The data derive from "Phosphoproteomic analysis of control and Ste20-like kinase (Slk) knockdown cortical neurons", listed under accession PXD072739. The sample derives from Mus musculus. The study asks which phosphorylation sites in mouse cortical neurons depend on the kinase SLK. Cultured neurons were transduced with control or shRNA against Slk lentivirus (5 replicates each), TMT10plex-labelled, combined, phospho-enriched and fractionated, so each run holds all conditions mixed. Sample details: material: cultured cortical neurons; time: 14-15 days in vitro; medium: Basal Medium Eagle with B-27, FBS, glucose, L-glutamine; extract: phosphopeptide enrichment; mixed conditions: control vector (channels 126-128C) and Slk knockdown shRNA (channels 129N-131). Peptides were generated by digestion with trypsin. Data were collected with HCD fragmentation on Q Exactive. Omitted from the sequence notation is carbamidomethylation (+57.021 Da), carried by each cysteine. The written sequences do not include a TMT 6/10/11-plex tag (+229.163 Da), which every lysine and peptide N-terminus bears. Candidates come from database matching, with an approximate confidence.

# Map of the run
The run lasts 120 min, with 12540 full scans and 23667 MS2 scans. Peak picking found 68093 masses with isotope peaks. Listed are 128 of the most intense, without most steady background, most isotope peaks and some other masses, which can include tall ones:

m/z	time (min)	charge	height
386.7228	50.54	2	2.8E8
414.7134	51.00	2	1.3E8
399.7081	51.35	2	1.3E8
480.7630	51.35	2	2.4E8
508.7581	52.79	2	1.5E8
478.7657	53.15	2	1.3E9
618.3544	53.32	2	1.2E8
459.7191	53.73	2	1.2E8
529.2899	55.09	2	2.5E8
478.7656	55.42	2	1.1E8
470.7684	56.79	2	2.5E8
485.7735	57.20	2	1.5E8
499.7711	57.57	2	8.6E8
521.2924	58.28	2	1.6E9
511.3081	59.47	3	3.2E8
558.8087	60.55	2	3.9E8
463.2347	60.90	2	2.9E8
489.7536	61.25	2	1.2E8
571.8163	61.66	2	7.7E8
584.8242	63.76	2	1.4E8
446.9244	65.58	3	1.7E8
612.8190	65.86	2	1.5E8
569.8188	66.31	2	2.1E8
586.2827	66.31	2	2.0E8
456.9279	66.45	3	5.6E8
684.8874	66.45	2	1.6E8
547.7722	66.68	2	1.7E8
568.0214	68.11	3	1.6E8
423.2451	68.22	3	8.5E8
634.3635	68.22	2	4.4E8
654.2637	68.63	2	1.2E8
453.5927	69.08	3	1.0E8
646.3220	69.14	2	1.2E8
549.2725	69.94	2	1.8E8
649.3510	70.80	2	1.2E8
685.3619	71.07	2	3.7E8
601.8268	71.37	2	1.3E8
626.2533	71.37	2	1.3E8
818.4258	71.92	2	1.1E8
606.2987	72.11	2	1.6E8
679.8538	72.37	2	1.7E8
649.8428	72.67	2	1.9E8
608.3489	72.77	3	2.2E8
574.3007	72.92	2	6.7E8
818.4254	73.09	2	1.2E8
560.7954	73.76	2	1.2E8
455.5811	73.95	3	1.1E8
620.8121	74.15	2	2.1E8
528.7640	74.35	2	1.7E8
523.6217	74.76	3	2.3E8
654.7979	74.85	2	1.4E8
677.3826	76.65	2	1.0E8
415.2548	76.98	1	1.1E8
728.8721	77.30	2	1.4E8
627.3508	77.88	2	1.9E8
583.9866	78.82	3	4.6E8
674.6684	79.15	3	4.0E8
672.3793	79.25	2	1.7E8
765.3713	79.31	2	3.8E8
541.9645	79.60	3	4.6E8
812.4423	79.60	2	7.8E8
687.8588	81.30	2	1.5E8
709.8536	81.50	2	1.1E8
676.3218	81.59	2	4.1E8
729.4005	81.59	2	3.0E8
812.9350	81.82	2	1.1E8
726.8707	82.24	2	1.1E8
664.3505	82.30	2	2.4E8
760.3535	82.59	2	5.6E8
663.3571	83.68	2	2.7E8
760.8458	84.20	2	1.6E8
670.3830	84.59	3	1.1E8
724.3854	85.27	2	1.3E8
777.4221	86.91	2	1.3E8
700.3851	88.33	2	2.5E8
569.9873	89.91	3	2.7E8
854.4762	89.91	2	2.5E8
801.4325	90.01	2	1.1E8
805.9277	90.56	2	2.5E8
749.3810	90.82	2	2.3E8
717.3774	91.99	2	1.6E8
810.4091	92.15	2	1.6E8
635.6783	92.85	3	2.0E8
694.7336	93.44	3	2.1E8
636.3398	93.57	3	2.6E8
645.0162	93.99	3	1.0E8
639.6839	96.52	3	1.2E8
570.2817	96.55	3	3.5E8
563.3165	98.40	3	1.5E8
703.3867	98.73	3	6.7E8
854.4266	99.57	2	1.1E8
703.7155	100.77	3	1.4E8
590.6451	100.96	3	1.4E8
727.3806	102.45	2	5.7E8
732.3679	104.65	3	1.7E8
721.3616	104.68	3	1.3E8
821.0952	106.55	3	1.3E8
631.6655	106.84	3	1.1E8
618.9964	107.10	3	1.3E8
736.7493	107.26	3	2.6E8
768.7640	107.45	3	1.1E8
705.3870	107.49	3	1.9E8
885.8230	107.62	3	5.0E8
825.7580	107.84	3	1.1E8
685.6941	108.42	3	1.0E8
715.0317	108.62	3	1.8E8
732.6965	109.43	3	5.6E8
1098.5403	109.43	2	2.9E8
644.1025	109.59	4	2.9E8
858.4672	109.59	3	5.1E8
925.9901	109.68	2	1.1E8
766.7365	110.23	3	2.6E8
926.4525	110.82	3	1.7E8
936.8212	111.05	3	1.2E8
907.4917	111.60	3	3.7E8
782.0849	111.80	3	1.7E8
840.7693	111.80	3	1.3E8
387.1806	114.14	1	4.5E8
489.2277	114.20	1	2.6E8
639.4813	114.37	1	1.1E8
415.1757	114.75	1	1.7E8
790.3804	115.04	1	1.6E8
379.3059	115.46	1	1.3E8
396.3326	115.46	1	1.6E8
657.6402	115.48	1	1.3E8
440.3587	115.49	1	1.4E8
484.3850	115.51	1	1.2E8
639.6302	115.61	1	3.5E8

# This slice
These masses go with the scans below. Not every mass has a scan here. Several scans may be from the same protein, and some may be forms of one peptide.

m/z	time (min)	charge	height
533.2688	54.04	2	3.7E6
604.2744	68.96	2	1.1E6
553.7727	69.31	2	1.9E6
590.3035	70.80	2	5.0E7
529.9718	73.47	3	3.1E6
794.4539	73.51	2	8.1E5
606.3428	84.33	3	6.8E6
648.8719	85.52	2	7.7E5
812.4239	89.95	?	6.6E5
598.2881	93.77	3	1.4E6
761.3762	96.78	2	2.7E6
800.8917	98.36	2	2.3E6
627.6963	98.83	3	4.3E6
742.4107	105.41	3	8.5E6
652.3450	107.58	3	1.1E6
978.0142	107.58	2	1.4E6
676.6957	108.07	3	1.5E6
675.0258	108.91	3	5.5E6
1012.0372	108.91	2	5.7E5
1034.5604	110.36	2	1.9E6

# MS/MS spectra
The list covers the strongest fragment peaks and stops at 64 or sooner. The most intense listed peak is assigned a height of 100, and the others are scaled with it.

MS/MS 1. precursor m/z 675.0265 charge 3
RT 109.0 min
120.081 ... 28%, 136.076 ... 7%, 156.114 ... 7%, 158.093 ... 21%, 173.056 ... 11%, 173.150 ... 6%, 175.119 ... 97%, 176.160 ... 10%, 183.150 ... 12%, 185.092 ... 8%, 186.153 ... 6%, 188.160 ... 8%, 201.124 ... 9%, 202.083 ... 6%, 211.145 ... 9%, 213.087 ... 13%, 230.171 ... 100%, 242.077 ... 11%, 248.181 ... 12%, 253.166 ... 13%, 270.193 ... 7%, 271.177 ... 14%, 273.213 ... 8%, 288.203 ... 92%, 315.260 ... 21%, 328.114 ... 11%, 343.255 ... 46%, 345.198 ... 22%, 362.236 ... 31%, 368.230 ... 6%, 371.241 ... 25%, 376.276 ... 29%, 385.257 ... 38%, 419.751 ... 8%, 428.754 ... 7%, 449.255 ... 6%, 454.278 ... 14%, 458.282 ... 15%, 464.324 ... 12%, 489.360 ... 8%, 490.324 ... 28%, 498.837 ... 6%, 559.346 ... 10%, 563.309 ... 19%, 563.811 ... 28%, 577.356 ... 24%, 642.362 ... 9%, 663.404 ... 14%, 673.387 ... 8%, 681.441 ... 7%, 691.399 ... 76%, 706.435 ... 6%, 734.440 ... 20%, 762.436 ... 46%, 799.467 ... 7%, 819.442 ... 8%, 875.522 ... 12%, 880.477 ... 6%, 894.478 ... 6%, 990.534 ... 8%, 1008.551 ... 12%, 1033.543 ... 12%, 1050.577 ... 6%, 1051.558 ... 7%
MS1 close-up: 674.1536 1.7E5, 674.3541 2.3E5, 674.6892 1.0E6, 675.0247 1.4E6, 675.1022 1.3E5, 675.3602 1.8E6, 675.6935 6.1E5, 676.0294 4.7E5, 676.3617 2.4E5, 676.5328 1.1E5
Potential peptides: {"IFSNALPDDLRS(+79.97)PIR": "99%"}
Fragment matches: y(1) = 175.119; y(2) = 288.203; y(3) = 385.257; b(1) = 343.255; b(2) = 490.324; b(3) = 577.356; b(4) = 691.399; b(5) = 762.436; b(6) = 875.522; y(1)-NH3 = 158.093; y(2)-H2O = 270.193; y(2)-NH3 = 271.177; y(3)-NH3 = 368.230; y(4)-H3PO4 = 454.278; y(6)-H3PO4++ = 362.236; y(7)-H3PO4++ = 419.751; y(9)-H3PO4 = 1050.577; b(3)-H2O = 559.346; b(4)-H2O = 673.387; b(13)-H3PO4++ = 819.442; a(1) = 315.260; a(4) = 663.404; a(5) = 734.440; parent-H3PO4+++ = 642.362; internal-LP-CO = 183.150; internal-PD-CO = 185.092; internal-SN = 202.083; internal-LP = 211.145; internal-PD = 213.087; internal-PDD = 328.114; imm F = 120.081; tag ion = 230.171

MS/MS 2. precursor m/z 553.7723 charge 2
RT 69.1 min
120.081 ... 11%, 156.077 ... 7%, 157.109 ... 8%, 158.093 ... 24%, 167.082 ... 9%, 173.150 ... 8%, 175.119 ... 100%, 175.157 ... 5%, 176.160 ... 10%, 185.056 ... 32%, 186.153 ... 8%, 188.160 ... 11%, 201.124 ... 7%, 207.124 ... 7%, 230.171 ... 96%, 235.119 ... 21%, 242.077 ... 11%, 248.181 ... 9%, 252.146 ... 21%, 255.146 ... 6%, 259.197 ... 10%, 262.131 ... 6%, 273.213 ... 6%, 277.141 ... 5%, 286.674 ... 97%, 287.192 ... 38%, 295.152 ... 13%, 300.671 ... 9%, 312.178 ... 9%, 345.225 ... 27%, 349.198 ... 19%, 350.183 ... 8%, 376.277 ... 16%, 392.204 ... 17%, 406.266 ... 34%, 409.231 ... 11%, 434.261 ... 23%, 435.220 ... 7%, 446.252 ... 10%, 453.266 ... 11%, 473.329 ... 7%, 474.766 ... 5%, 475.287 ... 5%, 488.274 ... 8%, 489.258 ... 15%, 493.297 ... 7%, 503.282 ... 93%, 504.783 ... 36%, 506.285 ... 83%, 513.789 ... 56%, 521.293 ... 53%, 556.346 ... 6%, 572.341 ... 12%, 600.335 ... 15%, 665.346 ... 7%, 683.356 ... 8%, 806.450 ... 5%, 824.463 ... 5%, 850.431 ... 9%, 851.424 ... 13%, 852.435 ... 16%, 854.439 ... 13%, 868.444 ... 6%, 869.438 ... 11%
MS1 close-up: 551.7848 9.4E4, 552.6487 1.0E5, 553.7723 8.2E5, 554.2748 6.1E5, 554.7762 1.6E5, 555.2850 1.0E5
Potential peptides: {"GFS(+79.97)PPHR": "99%"}
Fragment matches: y(1) = 175.119; y(2) = 312.178; y(3) = 409.231; y(4) = 506.285; b(1) = 287.192; b(2) = 434.261; y(1)-H2O = 157.109; y(1)-NH3 = 158.093; y(2)-NH3 = 295.152; y(3)-NH3 = 392.204; y(4)-H2O = 488.274; y(4)-NH3 = 489.258; b(3)-H3PO4 = 503.282; b(4)-H3PO4 = 600.335; a(1) = 259.197; a(2) = 406.266; parent-H3PO4++ = 504.783; internal-PH-CO = 207.124; internal-PH = 235.119; imm F = 120.081; tag ion = 230.171

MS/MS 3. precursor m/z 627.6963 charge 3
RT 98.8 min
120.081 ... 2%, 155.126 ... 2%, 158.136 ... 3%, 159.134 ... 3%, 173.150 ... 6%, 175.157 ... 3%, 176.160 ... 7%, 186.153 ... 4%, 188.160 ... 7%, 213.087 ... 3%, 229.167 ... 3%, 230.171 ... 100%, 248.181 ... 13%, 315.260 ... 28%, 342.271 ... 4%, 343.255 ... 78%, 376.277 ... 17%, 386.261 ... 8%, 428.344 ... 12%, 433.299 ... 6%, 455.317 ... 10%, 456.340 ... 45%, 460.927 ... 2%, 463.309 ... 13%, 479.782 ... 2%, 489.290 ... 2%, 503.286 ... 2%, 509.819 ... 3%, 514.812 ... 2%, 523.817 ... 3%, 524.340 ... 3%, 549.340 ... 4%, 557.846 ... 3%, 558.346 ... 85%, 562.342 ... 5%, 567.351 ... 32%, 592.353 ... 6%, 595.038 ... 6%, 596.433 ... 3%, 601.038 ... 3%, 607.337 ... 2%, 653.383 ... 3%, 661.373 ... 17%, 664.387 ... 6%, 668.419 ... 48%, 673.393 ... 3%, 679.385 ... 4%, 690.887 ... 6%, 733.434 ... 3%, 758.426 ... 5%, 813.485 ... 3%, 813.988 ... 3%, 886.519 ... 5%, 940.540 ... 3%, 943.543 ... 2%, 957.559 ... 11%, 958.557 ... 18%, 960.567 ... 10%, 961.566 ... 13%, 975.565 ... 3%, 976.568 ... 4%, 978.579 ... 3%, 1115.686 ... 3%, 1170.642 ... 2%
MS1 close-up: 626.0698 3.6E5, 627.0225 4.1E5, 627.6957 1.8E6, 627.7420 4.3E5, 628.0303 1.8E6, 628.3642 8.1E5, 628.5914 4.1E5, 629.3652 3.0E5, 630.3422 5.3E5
Potential peptides: {"LIPDPKS(+79.97)ESK": "99%"}
Fragment matches: y(1) = 376.277; y(2) = 463.309; y(3) = 592.353; y(6)++ = 607.337; b(1) = 343.255; b(2) = 456.340; b(4) = 668.419; y(4)-H3PO4 = 661.373; y(5)-H3PO4++ = 509.819; y(6)-H3PO4 = 1115.686; y(6)-H3PO4++ = 558.346; y(8)-H3PO4++ = 664.387; a(1) = 315.260; a(2) = 428.344; parent-H3PO4+++ = 595.038; internal-PD = 213.087; internal-PK = 455.317; tag ion = 230.171

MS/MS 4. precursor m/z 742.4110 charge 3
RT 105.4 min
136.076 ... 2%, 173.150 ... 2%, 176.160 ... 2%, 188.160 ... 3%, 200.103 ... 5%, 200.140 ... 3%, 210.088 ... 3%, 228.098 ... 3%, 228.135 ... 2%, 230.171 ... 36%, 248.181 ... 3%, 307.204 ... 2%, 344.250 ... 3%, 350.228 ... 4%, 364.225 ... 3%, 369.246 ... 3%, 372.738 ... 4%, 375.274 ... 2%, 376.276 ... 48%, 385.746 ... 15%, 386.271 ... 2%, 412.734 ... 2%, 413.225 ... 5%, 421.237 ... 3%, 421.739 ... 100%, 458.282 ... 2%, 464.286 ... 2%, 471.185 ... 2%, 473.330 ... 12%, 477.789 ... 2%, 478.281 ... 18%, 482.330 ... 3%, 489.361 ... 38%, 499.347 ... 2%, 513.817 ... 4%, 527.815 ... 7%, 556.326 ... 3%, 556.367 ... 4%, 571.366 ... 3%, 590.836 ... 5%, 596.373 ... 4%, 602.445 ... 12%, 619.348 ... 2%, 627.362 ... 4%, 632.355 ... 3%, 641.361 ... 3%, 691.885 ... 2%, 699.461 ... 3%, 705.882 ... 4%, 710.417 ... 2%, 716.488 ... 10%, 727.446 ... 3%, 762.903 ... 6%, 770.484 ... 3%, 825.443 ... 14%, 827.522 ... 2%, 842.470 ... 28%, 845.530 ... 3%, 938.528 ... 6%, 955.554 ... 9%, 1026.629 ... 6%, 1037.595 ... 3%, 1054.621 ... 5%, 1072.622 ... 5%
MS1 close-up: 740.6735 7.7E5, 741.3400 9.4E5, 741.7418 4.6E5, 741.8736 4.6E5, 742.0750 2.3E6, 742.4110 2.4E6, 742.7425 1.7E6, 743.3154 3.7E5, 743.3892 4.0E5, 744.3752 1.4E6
Potential peptides: {"RLNNDLVGS(+79.97)TENLLK as its M+1 isotope": "95%"}
Fragment matches: y(1) = 376.276; y(2) = 489.361; y(3) = 602.445; y(4) = 716.488; y(5) = 845.530; y(10)++ = 691.885; b(1) = 386.271; b(3)++ = 307.204; b(4) = 727.446; b(4)++ = 364.225; b(5) = 842.470; b(5)++ = 421.739; b(6) = 955.554; b(6)++ = 478.281; b(7) = 1054.621; b(7)++ = 527.815; b(8)++ = 556.326; y(4)-NH3 = 699.461; y(5)-H2O = 827.522; y(8)-H3PO4 = 1072.622; b(2)-NH3 = 482.330; b(3)-NH3 = 596.373; b(4)-NH3 = 710.417; b(5)-NH3 = 825.443; b(5)-H2O++ = 412.734; b(5)-NH3++ = 413.225; b(6)-NH3 = 938.528; b(7)-NH3 = 1037.595; b(9)-H3PO4++ = 590.836; b(10)-H3PO4++ = 641.361; b(11)-H3PO4++ = 705.882; b(12)-H3PO4++ = 762.903; a(7) = 1026.629; internal-LN-CO = 200.140; internal-LN = 228.135; tag ion = 230.171

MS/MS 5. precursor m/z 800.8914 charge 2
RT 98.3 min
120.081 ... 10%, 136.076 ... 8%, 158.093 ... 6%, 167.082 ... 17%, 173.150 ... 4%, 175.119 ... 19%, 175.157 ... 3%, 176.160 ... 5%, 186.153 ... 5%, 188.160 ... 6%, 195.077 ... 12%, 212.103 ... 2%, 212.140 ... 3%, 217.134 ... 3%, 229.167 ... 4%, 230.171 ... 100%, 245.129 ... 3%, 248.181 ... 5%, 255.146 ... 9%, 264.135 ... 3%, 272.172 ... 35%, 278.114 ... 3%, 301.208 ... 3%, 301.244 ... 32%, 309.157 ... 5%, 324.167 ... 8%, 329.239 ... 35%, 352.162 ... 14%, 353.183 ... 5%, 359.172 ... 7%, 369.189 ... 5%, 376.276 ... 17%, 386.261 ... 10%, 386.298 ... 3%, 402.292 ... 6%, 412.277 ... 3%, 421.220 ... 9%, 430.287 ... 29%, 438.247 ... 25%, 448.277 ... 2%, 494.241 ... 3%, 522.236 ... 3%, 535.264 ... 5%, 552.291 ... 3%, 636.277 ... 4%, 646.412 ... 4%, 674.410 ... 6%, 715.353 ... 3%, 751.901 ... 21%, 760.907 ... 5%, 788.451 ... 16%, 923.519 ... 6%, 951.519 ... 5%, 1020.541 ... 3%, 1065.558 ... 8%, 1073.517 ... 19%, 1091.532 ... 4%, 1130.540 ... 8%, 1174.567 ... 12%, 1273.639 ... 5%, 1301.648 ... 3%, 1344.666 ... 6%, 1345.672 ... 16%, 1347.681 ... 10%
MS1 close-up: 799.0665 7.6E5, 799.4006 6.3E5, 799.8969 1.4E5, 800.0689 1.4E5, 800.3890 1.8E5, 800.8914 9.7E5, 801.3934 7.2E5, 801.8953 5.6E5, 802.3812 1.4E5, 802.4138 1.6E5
Potential peptides: {"VTPFNYNPS(+79.97)PR": "99%"}
Fragment matches: y(1) = 175.119; y(2) = 272.172; b(1) = 329.239; b(2) = 430.287; b(4) = 674.410; b(5) = 788.451; b(6) = 951.519; b(7) = 1065.558; y(1)-NH3 = 158.093; y(2)-NH3 = 255.146; y(4)-H3PO4 = 438.247; y(5)-H3PO4 = 552.291; y(6)-H3PO4 = 715.353; y(9)-H3PO4 = 1073.517; y(10)-H3PO4 = 1174.567; b(2)-H2O = 412.277; a(1) = 301.244; a(2) = 402.292; a(4) = 646.412; a(6) = 923.519; parent-H3PO4++ = 751.901; internal-NP = 212.103; internal-PF-CO = 217.134; internal-PF = 245.129; internal-NY = 278.114; internal-PFN = 359.172; internal-PFNY = 522.236; internal-PFNYN = 636.277; imm F = 120.081; imm Y = 136.076; tag ion = 230.171

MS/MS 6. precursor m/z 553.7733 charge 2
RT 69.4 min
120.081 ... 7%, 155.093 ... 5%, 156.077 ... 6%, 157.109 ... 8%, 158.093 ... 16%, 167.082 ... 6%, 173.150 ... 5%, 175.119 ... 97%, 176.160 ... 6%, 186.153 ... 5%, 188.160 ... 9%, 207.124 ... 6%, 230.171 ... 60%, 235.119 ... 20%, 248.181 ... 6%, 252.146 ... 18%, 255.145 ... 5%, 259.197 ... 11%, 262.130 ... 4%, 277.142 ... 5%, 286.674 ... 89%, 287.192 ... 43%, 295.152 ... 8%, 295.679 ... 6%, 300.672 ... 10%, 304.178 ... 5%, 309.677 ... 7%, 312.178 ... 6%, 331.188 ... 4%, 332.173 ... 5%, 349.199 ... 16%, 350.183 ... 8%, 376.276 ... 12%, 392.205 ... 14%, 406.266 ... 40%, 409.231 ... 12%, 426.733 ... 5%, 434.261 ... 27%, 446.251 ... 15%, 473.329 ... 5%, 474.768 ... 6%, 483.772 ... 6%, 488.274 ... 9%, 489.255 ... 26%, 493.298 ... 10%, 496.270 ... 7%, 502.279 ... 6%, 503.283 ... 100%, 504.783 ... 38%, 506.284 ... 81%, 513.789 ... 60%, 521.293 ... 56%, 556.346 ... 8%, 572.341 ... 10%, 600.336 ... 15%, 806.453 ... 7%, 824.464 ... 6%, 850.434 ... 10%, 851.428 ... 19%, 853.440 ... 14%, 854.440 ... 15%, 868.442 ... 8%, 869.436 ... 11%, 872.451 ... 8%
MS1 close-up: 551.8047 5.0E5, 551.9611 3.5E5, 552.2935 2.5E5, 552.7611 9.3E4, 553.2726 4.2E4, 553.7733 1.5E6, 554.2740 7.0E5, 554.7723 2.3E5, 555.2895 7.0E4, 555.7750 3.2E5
The same precursor as scan 2 and at about the same time. Shared peaks include scan 2's b(1), b(2), y(1), y(2), y(3) and y(4).
Potential peptides: {"GFS(+79.97)PPHR": "99%"}
Fragment matches: y(1) = 175.119; y(2) = 312.178; y(3) = 409.231; y(4) = 506.284; b(1) = 287.192; b(2) = 434.261; y(1)-H2O = 157.109; y(1)-NH3 = 158.093; y(2)-NH3 = 295.152; y(3)-NH3 = 392.205; y(4)-H2O = 488.274; y(4)-NH3 = 489.255; b(3)-H3PO4 = 503.283; b(4)-H3PO4 = 600.336; a(1) = 259.197; a(2) = 406.266; parent-H3PO4++ = 504.783; internal-PH-CO = 207.124; internal-PH = 235.119; internal-PPH = 332.173; imm F = 120.081; tag ion = 230.171

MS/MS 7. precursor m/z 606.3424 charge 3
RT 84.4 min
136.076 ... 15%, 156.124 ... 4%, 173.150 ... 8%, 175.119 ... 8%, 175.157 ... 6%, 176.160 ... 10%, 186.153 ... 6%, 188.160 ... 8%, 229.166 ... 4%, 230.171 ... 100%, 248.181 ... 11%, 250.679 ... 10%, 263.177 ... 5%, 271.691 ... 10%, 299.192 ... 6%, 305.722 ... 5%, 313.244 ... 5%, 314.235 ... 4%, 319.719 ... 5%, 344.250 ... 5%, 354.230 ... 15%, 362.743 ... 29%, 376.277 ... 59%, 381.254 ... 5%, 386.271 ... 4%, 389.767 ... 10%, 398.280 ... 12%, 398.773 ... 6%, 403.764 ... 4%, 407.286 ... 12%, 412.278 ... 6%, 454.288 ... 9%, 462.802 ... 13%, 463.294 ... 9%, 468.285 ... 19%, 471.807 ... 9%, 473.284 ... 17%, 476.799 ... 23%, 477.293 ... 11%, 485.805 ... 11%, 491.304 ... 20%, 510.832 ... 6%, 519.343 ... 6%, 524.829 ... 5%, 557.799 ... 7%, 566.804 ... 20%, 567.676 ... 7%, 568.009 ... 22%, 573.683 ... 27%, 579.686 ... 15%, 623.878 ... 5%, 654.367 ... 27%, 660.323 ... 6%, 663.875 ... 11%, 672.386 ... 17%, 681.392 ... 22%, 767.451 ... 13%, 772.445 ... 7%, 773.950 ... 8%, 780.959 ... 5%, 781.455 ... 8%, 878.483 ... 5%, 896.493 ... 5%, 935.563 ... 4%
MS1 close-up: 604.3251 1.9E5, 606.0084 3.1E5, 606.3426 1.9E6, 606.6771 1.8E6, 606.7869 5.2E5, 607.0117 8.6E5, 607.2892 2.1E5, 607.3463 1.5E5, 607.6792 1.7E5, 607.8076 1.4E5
Potential peptides: {"RRLS(+79.97)VEIYDK": "99%"}
Fragment matches: y(1) = 376.277; y(2) = 491.304; y(3) = 654.367; y(4) = 767.451; y(5) = 896.493; b(1) = 386.271; b(2)++ = 271.691; y(5)-H2O = 878.483; b(2)-NH3++ = 263.177; b(3)-NH3++ = 319.719; b(4)-H3PO4++ = 362.743; b(5)-H3PO4++ = 412.278; b(6)-H3PO4++ = 476.799; b(9)-H3PO4++ = 672.386; parent-H3PO4+++ = 573.683; imm Y = 136.076; tag ion = 230.171

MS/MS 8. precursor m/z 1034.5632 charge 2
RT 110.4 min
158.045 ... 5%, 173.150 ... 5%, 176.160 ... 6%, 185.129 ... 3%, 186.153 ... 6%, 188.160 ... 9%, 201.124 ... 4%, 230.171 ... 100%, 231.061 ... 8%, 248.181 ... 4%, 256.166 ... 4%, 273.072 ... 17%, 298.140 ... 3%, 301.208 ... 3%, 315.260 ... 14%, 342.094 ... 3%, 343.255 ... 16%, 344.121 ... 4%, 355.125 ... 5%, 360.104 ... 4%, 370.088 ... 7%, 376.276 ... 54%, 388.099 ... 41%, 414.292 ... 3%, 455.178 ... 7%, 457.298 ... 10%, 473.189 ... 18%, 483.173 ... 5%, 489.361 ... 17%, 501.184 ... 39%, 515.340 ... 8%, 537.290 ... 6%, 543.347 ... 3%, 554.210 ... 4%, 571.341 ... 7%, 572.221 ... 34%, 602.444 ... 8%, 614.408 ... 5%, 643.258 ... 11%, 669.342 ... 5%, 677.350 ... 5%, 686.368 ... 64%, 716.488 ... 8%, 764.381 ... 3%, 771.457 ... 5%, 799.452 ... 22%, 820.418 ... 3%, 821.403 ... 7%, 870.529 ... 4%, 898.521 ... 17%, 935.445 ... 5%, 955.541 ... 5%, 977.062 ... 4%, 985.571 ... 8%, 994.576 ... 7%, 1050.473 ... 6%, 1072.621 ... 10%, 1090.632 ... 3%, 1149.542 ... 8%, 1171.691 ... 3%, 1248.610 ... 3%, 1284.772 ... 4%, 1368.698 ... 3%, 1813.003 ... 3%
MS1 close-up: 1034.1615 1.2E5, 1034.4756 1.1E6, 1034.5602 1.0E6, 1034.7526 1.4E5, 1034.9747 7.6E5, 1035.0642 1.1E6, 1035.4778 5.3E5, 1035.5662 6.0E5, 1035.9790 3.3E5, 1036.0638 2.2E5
Potential peptides: {"LNNDLVGS(+79.97)TENLLK": "65%", "LNNDLVGST(+79.97)ENLLK": "30%"}
Fragment matches, taking the likeliest candidate: y(1) = 376.276; y(2) = 489.361; y(3) = 602.444; y(4) = 716.488; b(1) = 343.255; b(2) = 457.298; b(3) = 571.341; b(4) = 686.368; b(5) = 799.452; b(6) = 898.521; b(7) = 955.541; y(8)-H3PO4 = 1072.621; y(9)-H3PO4 = 1171.691; y(10)-H3PO4 = 1284.772; b(4)-NH3 = 669.342; b(11)-H3PO4 = 1368.698; a(1) = 315.260; a(3) = 543.347; a(5) = 771.457; a(6) = 870.529; parent-H3PO4++ = 985.571; internal-NND = 344.121; tag ion = 230.171

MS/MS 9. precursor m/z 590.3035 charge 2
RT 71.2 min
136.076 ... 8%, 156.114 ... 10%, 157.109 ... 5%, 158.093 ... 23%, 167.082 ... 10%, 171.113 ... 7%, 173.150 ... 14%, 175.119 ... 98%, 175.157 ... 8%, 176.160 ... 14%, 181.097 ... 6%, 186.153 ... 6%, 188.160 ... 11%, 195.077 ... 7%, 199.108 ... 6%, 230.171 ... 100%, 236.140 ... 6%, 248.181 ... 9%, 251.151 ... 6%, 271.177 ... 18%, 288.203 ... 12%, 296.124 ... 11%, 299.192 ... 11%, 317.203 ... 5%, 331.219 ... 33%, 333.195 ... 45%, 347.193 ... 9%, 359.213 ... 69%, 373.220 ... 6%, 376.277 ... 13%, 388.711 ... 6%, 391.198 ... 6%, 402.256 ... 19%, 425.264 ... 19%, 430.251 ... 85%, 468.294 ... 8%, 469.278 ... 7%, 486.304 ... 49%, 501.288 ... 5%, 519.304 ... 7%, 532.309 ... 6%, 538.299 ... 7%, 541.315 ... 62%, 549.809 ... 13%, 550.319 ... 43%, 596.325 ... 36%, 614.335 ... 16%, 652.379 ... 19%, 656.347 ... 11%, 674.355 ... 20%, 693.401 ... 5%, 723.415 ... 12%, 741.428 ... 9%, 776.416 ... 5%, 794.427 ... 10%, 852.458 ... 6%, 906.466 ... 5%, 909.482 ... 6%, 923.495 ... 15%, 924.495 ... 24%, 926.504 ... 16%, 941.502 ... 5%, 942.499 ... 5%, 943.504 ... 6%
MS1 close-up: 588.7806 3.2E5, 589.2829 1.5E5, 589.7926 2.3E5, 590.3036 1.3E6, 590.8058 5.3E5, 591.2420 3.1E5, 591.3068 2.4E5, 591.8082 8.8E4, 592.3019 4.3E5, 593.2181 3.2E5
Potential peptides: {"EAPS(+79.97)PTLR": "99%"}
Fragment matches: y(1) = 175.119; y(2) = 288.203; y(4) = 486.304; b(1) = 359.213; b(2) = 430.251; y(1)-H2O = 157.109; y(1)-NH3 = 158.093; y(2)-NH3 = 271.177; y(4)-H2O = 468.294; y(4)-NH3 = 469.278; y(6)-H3PO4 = 652.379; y(7)-H3PO4 = 723.415; b(4)-H3PO4 = 596.325; b(6)-H3PO4 = 794.427; a(1) = 331.219; a(2) = 402.256; parent-H3PO4++ = 541.315; internal-PT-CO = 171.113; internal-PT-H2O = 181.097; internal-PT = 199.108; tag ion = 230.171

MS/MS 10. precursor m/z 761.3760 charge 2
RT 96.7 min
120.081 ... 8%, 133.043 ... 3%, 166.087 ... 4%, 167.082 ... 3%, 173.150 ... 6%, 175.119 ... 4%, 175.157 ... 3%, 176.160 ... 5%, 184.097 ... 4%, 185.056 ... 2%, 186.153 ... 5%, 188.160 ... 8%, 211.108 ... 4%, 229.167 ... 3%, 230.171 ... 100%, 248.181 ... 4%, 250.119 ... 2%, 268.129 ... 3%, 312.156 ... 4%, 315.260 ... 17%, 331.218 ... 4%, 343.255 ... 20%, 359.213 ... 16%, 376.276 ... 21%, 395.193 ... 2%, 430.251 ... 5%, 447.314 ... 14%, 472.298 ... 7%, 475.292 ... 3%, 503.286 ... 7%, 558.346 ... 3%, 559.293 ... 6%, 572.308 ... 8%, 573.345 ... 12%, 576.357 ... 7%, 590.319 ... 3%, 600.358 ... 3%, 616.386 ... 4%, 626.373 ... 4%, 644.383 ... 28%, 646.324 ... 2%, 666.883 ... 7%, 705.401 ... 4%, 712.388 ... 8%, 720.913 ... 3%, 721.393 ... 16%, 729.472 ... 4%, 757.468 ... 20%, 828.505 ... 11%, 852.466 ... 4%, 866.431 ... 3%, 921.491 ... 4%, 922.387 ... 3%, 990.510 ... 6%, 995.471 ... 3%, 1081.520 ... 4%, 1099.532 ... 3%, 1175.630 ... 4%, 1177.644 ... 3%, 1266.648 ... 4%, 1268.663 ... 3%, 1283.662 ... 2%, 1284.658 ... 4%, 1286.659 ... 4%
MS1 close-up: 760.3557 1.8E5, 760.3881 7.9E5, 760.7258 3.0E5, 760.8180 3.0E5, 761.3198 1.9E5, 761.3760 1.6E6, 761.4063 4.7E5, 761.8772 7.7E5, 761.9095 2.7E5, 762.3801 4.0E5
Potential peptides: {"ICS(+79.97)FEEAK": "99%"}
Fragment matches: y(1) = 376.276; y(2) = 447.314; y(3) = 576.357; y(4) = 705.401; y(5) = 852.466; b(1) = 343.255; b(2) = 503.286; y(3)-H2O = 558.346; y(6)-H3PO4 = 921.491; y(7)-H3PO4 = 1081.520; b(3)-H3PO4 = 572.308; a(1) = 315.260; a(2) = 475.292; parent-H3PO4++ = 712.388; imm F = 120.081; imm C(cam) = 133.043; tag ion = 230.171

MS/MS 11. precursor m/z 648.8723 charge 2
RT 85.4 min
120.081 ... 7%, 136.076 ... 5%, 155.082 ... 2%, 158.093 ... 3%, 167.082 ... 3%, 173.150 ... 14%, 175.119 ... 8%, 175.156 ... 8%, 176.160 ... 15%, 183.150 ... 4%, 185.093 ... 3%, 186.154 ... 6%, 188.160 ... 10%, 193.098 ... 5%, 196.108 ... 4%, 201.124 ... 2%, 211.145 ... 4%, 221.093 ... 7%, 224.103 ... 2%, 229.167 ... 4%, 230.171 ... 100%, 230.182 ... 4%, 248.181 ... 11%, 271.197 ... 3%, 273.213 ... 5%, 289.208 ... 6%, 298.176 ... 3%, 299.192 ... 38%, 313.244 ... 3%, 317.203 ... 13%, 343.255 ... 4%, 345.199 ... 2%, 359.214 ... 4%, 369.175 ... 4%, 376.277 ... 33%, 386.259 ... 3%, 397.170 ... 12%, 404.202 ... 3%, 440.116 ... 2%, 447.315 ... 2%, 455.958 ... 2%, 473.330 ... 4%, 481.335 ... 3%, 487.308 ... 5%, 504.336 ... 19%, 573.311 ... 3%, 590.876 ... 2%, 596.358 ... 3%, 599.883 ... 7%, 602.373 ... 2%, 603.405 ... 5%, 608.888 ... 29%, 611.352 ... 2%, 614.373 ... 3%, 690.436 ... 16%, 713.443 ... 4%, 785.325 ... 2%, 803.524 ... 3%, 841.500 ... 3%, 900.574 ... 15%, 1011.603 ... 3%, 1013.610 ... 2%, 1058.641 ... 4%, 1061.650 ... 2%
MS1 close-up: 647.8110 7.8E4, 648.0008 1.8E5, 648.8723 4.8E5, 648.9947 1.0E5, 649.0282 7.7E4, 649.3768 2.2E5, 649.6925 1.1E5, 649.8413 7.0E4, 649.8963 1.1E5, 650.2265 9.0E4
Potential peptides: {"S(+79.97)PLSVQK": "99%"}
Fragment matches: y(1) = 376.277; y(2) = 504.336; y(3) = 603.405; y(4) = 690.436; y(5) = 803.524; y(6) = 900.574; b(1) = 397.170; y(2)-NH3 = 487.308; b(4)-H3PO4 = 596.358; a(1) = 369.175; parent-H3PO4++ = 599.883; internal-PLS = 298.176; tag ion = 230.171

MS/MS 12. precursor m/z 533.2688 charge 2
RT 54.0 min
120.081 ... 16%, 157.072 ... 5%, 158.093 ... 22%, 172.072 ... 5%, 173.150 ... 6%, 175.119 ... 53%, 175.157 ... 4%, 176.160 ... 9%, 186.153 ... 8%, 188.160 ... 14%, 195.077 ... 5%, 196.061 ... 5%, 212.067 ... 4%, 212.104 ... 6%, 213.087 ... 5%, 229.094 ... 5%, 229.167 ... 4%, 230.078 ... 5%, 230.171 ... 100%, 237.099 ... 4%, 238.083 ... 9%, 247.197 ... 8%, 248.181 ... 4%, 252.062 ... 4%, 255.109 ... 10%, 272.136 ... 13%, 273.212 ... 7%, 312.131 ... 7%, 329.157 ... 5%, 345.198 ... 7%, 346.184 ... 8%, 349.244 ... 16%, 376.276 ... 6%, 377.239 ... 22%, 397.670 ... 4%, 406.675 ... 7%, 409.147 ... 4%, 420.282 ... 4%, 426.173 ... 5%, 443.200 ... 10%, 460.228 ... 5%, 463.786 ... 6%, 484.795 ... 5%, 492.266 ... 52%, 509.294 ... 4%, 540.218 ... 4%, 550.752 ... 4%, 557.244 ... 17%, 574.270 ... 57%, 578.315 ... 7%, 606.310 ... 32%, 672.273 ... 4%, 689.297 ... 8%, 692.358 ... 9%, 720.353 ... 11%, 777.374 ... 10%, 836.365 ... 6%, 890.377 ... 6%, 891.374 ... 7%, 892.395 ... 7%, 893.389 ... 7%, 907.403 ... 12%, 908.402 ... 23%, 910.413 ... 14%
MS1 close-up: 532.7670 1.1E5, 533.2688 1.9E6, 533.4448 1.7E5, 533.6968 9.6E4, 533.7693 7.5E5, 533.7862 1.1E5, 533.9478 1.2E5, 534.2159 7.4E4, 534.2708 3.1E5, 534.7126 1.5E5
Potential peptides: {"FDNNGNR": "99%"}
Fragment matches: y(1) = 175.119; y(3) = 346.184; y(4) = 460.228; y(5) = 574.270; y(6) = 689.297; b(1) = 377.239; b(2) = 492.266; b(3) = 606.310; b(4) = 720.353; b(5) = 777.374; y(1)-NH3 = 158.093; y(2)-NH3 = 272.136; y(3)-NH3 = 329.157; y(4)-NH3 = 443.200; y(5)-NH3 = 557.244; y(6)-NH3 = 672.273; a(1) = 349.244; a(3) = 578.315; a(4) = 692.358; internal-NG = 172.072; internal-NN = 229.094; internal-DN = 230.078; imm F = 120.081; tag ion = 230.171

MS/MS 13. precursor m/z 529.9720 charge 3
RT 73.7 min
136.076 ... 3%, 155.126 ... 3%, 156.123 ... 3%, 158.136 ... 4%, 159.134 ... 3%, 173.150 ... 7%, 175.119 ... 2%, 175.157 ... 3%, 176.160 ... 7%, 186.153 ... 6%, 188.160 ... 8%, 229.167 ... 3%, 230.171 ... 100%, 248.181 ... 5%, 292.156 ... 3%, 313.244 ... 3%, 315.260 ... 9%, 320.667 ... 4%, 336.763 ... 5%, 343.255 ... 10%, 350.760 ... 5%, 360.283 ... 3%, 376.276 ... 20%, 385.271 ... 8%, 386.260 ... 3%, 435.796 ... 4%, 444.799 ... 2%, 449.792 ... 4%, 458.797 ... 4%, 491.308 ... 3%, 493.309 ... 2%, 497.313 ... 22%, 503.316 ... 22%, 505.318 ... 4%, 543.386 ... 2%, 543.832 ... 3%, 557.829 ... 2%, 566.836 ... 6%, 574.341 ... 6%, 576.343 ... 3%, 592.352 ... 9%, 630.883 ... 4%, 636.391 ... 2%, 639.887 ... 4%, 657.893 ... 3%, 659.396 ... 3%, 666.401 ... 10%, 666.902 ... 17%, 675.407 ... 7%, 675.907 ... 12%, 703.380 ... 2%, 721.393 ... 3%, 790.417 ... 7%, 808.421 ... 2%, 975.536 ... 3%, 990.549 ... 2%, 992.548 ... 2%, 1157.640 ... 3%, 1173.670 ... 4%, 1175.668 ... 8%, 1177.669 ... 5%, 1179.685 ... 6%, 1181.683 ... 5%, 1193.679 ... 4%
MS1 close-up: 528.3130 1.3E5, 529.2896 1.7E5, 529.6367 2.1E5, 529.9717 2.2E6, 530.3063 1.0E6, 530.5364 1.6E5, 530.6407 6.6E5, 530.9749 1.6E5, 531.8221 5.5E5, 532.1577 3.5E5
Potential peptides: {"LKS(+79.97)ESEK": "98%"}
Fragment matches: y(1) = 376.276; y(2) = 505.318; y(3) = 592.352; y(4) = 721.393; b(1) = 343.255; b(2)++ = 350.760; y(3)-H2O = 574.341; y(4)-H2O = 703.380; y(5)-H3PO4 = 790.417; b(3)-H3PO4++ = 385.271; b(4)-H3PO4++ = 449.792; b(5)-H3PO4++ = 493.309; b(6)-H3PO4++ = 557.829; a(1) = 315.260; parent-H3PO4+++ = 497.313; tag ion = 230.171

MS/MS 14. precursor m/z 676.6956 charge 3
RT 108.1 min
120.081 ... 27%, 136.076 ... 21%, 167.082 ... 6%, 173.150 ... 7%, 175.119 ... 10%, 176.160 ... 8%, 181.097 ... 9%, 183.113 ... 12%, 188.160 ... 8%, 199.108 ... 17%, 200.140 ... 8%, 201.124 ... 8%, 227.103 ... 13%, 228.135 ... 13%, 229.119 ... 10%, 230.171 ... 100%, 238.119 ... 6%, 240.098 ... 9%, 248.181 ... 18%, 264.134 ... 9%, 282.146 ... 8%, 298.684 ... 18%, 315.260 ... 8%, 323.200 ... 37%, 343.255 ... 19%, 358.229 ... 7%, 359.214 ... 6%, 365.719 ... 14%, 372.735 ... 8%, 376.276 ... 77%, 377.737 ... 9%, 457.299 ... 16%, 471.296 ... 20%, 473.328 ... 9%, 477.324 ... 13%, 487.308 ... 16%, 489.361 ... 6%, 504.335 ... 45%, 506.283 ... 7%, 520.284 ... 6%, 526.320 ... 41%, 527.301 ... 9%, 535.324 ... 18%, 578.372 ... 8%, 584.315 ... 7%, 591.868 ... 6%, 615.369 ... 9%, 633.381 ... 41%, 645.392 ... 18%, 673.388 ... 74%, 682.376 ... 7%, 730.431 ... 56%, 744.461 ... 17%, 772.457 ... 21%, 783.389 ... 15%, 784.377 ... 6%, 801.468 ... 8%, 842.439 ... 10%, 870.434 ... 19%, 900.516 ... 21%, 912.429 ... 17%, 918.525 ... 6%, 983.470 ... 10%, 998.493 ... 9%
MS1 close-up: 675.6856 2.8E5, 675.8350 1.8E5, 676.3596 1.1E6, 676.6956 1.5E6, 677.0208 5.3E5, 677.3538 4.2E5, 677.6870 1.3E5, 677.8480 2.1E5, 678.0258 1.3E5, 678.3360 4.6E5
Potential peptides: {"LNS(+79.97)FVQVEAPEQK as its M+1 isotope": "99%"}
Fragment matches: y(1) = 376.276; y(2) = 504.335; y(3) = 633.381; y(4) = 730.431; y(4)++ = 365.719; y(5) = 801.468; b(1) = 343.255; b(2) = 457.299; b(5) = 870.434; b(6) = 998.493; y(2)-NH3 = 487.308; y(3)-H2O = 615.369; y(7)-H2O++ = 506.283; b(3)-H3PO4 = 526.320; b(4)-H3PO4 = 673.388; b(5)-H3PO4 = 772.457; b(6)-H3PO4 = 900.516; a(1) = 315.260; a(5) = 842.439; internal-PE-CO = 199.108; internal-VQ-CO = 200.140; internal-VE-CO = 201.124; internal-PE = 227.103; internal-VQ = 228.135; internal-VE = 229.119; imm F = 120.081; tag ion = 230.171

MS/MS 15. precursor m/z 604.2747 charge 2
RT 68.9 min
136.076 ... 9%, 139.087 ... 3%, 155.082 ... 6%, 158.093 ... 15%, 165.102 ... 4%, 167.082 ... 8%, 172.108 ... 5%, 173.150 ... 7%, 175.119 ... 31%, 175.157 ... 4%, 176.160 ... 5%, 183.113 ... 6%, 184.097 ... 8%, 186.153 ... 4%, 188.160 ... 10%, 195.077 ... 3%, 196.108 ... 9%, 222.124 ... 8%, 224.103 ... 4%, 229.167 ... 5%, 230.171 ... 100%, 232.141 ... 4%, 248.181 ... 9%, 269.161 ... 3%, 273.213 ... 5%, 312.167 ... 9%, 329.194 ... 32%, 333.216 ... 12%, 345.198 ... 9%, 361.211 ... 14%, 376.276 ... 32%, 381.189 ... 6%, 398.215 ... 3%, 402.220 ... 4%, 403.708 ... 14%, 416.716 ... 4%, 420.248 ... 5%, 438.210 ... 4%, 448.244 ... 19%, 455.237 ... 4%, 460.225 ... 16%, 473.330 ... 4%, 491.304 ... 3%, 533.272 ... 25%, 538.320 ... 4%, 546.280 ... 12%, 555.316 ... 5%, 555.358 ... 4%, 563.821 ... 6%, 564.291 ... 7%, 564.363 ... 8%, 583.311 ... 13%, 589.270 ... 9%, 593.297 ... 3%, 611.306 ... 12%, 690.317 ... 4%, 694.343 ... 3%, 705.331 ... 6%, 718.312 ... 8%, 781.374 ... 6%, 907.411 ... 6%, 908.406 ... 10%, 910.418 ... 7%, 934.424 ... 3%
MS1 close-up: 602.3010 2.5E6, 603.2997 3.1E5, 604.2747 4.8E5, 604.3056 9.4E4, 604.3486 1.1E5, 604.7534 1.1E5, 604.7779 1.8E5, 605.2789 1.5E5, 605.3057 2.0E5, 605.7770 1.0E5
Potential peptides: {"MSYTS(+79.97)PGR": "95%"}
Fragment matches: y(1) = 175.119; y(2) = 232.141; y(3) = 329.194; b(1) = 361.211; b(2) = 448.244; b(3) = 611.306; y(1)-NH3 = 158.093; y(3)-NH3 = 312.167; y(4)-H3PO4 = 398.215; b(3)-H2O = 593.297; b(4)-H2O = 694.343; b(5)-H3PO4 = 781.374; a(1) = 333.216; a(2) = 420.248; a(3) = 583.311; imm Y = 136.076; tag ion = 230.171

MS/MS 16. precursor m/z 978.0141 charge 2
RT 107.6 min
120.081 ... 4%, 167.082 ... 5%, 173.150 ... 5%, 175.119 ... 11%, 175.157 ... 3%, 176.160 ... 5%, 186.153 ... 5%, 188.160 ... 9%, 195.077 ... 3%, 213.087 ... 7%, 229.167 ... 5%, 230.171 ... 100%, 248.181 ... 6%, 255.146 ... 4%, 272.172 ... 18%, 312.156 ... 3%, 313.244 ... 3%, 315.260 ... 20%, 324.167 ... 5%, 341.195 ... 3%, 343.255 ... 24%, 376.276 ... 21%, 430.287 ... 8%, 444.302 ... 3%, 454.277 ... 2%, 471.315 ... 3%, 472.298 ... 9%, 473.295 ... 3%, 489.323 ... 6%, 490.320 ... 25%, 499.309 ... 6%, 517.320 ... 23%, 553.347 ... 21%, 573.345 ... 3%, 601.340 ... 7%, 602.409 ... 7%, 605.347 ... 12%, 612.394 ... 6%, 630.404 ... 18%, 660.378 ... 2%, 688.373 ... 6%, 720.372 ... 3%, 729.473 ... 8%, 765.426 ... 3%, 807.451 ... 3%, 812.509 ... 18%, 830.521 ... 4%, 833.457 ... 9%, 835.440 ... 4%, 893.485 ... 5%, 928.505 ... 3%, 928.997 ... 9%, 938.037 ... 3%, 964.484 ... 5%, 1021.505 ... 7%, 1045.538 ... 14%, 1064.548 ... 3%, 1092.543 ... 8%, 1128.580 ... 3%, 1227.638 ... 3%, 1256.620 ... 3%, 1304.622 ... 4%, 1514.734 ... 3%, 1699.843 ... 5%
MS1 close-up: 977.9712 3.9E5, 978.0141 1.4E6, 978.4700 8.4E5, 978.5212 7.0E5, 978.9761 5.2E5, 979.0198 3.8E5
Potential peptides: {"ISSIVT(+79.97)PDLDDNK": "99%"}
Fragment matches: y(1) = 376.276; y(2) = 490.320; y(3) = 605.347; y(4) = 720.372; y(5) = 833.457; y(7) = 1045.538; b(1) = 343.255; b(2) = 430.287; b(3) = 517.320; b(4) = 630.404; b(5) = 729.473; y(2)-NH3 = 473.295; y(8)-H3PO4 = 1128.580; y(9)-H3PO4 = 1227.638; b(3)-H2O = 499.309; b(4)-H2O = 612.394; b(6)-H3PO4 = 812.509; a(1) = 315.260; a(3) = 489.323; a(4) = 602.409; internal-PD = 213.087; tag ion = 230.171

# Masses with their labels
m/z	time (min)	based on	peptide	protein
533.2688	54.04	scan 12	FDNNGNR	Prkcb (or a close relative)
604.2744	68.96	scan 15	MSYTS(+79.97)PGR	Apc
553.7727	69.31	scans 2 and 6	GFS(+79.97)PPHR	Ppp3cb
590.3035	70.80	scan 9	EAPS(+79.97)PTLR	Apc
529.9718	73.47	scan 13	LKS(+79.97)ESEK	Apc (or a close relative)
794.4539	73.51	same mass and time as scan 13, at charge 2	LKS(+79.97)ESEK	Apc (or a close relative)
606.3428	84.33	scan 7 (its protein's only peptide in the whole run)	RRLS(+79.97)VEIYDK	Kcnk2 (rests on one peptide)
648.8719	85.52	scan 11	S(+79.97)PLSVQK	Nsd2
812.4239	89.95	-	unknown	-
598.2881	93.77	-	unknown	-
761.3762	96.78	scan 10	ICS(+79.97)FEEAK	Ppp3cb
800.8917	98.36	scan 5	VTPFNYNPS(+79.97)PR	Apc
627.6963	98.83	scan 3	LIPDPKS(+79.97)ESK	Prkcb (or a close relative)
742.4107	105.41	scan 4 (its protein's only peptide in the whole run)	RLNNDLVGS(+79.97)TENLLK as its M+1 isotope	Maco1 (rests on one peptide)
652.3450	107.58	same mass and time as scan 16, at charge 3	ISSIVT(+79.97)PDLDDNK	Apc
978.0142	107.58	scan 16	ISSIVT(+79.97)PDLDDNK	Apc
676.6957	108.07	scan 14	LNS(+79.97)FVQVEAPEQK as its M+1 isotope	Apc
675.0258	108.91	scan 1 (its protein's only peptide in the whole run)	IFSNALPDDLRS(+79.97)PIR	Nrbp2 (rests on one peptide)
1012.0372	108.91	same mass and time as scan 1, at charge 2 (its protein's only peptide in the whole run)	IFSNALPDDLRS(+79.97)PIR	Nrbp2 (rests on one peptide)
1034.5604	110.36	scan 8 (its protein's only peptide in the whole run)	LNNDLVGS(+79.97)TENLLK (site uncertain)	Maco1 (rests on one peptide)

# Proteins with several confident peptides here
- Scans 2, 6 and 10: 2 peptides of Serine/threonine-protein phosphatase 2B catalytic subunit beta isoform (Ppp3cb, P48453). These scans cover residues 470-484 of its 525 residues.
- Scans 3 and 12: 2 peptides of Isoform Beta-II of Protein kinase C beta type (Prkcb, P68404-2). These scans cover residues 200-209 and 328-334 of its 673 residues. Each could also come from a close relative.
- Scans 4 and 8: 2 peptides of Macoilin (Maco1, Q7TQE6). These scans cover residues 297-311 of its 664 residues.
- Scans 5, 9, 13, 14, 15 and 16: 6 peptides of Adenomatous polyposis coli protein (Apc, Q61315). These scans cover residues 1703-1715, 2055-2061, 2364-2371, 2446-2453, 2724-2736 and 2783-2793 of its 2845 residues. 1 of the peptides could also come from a close relative.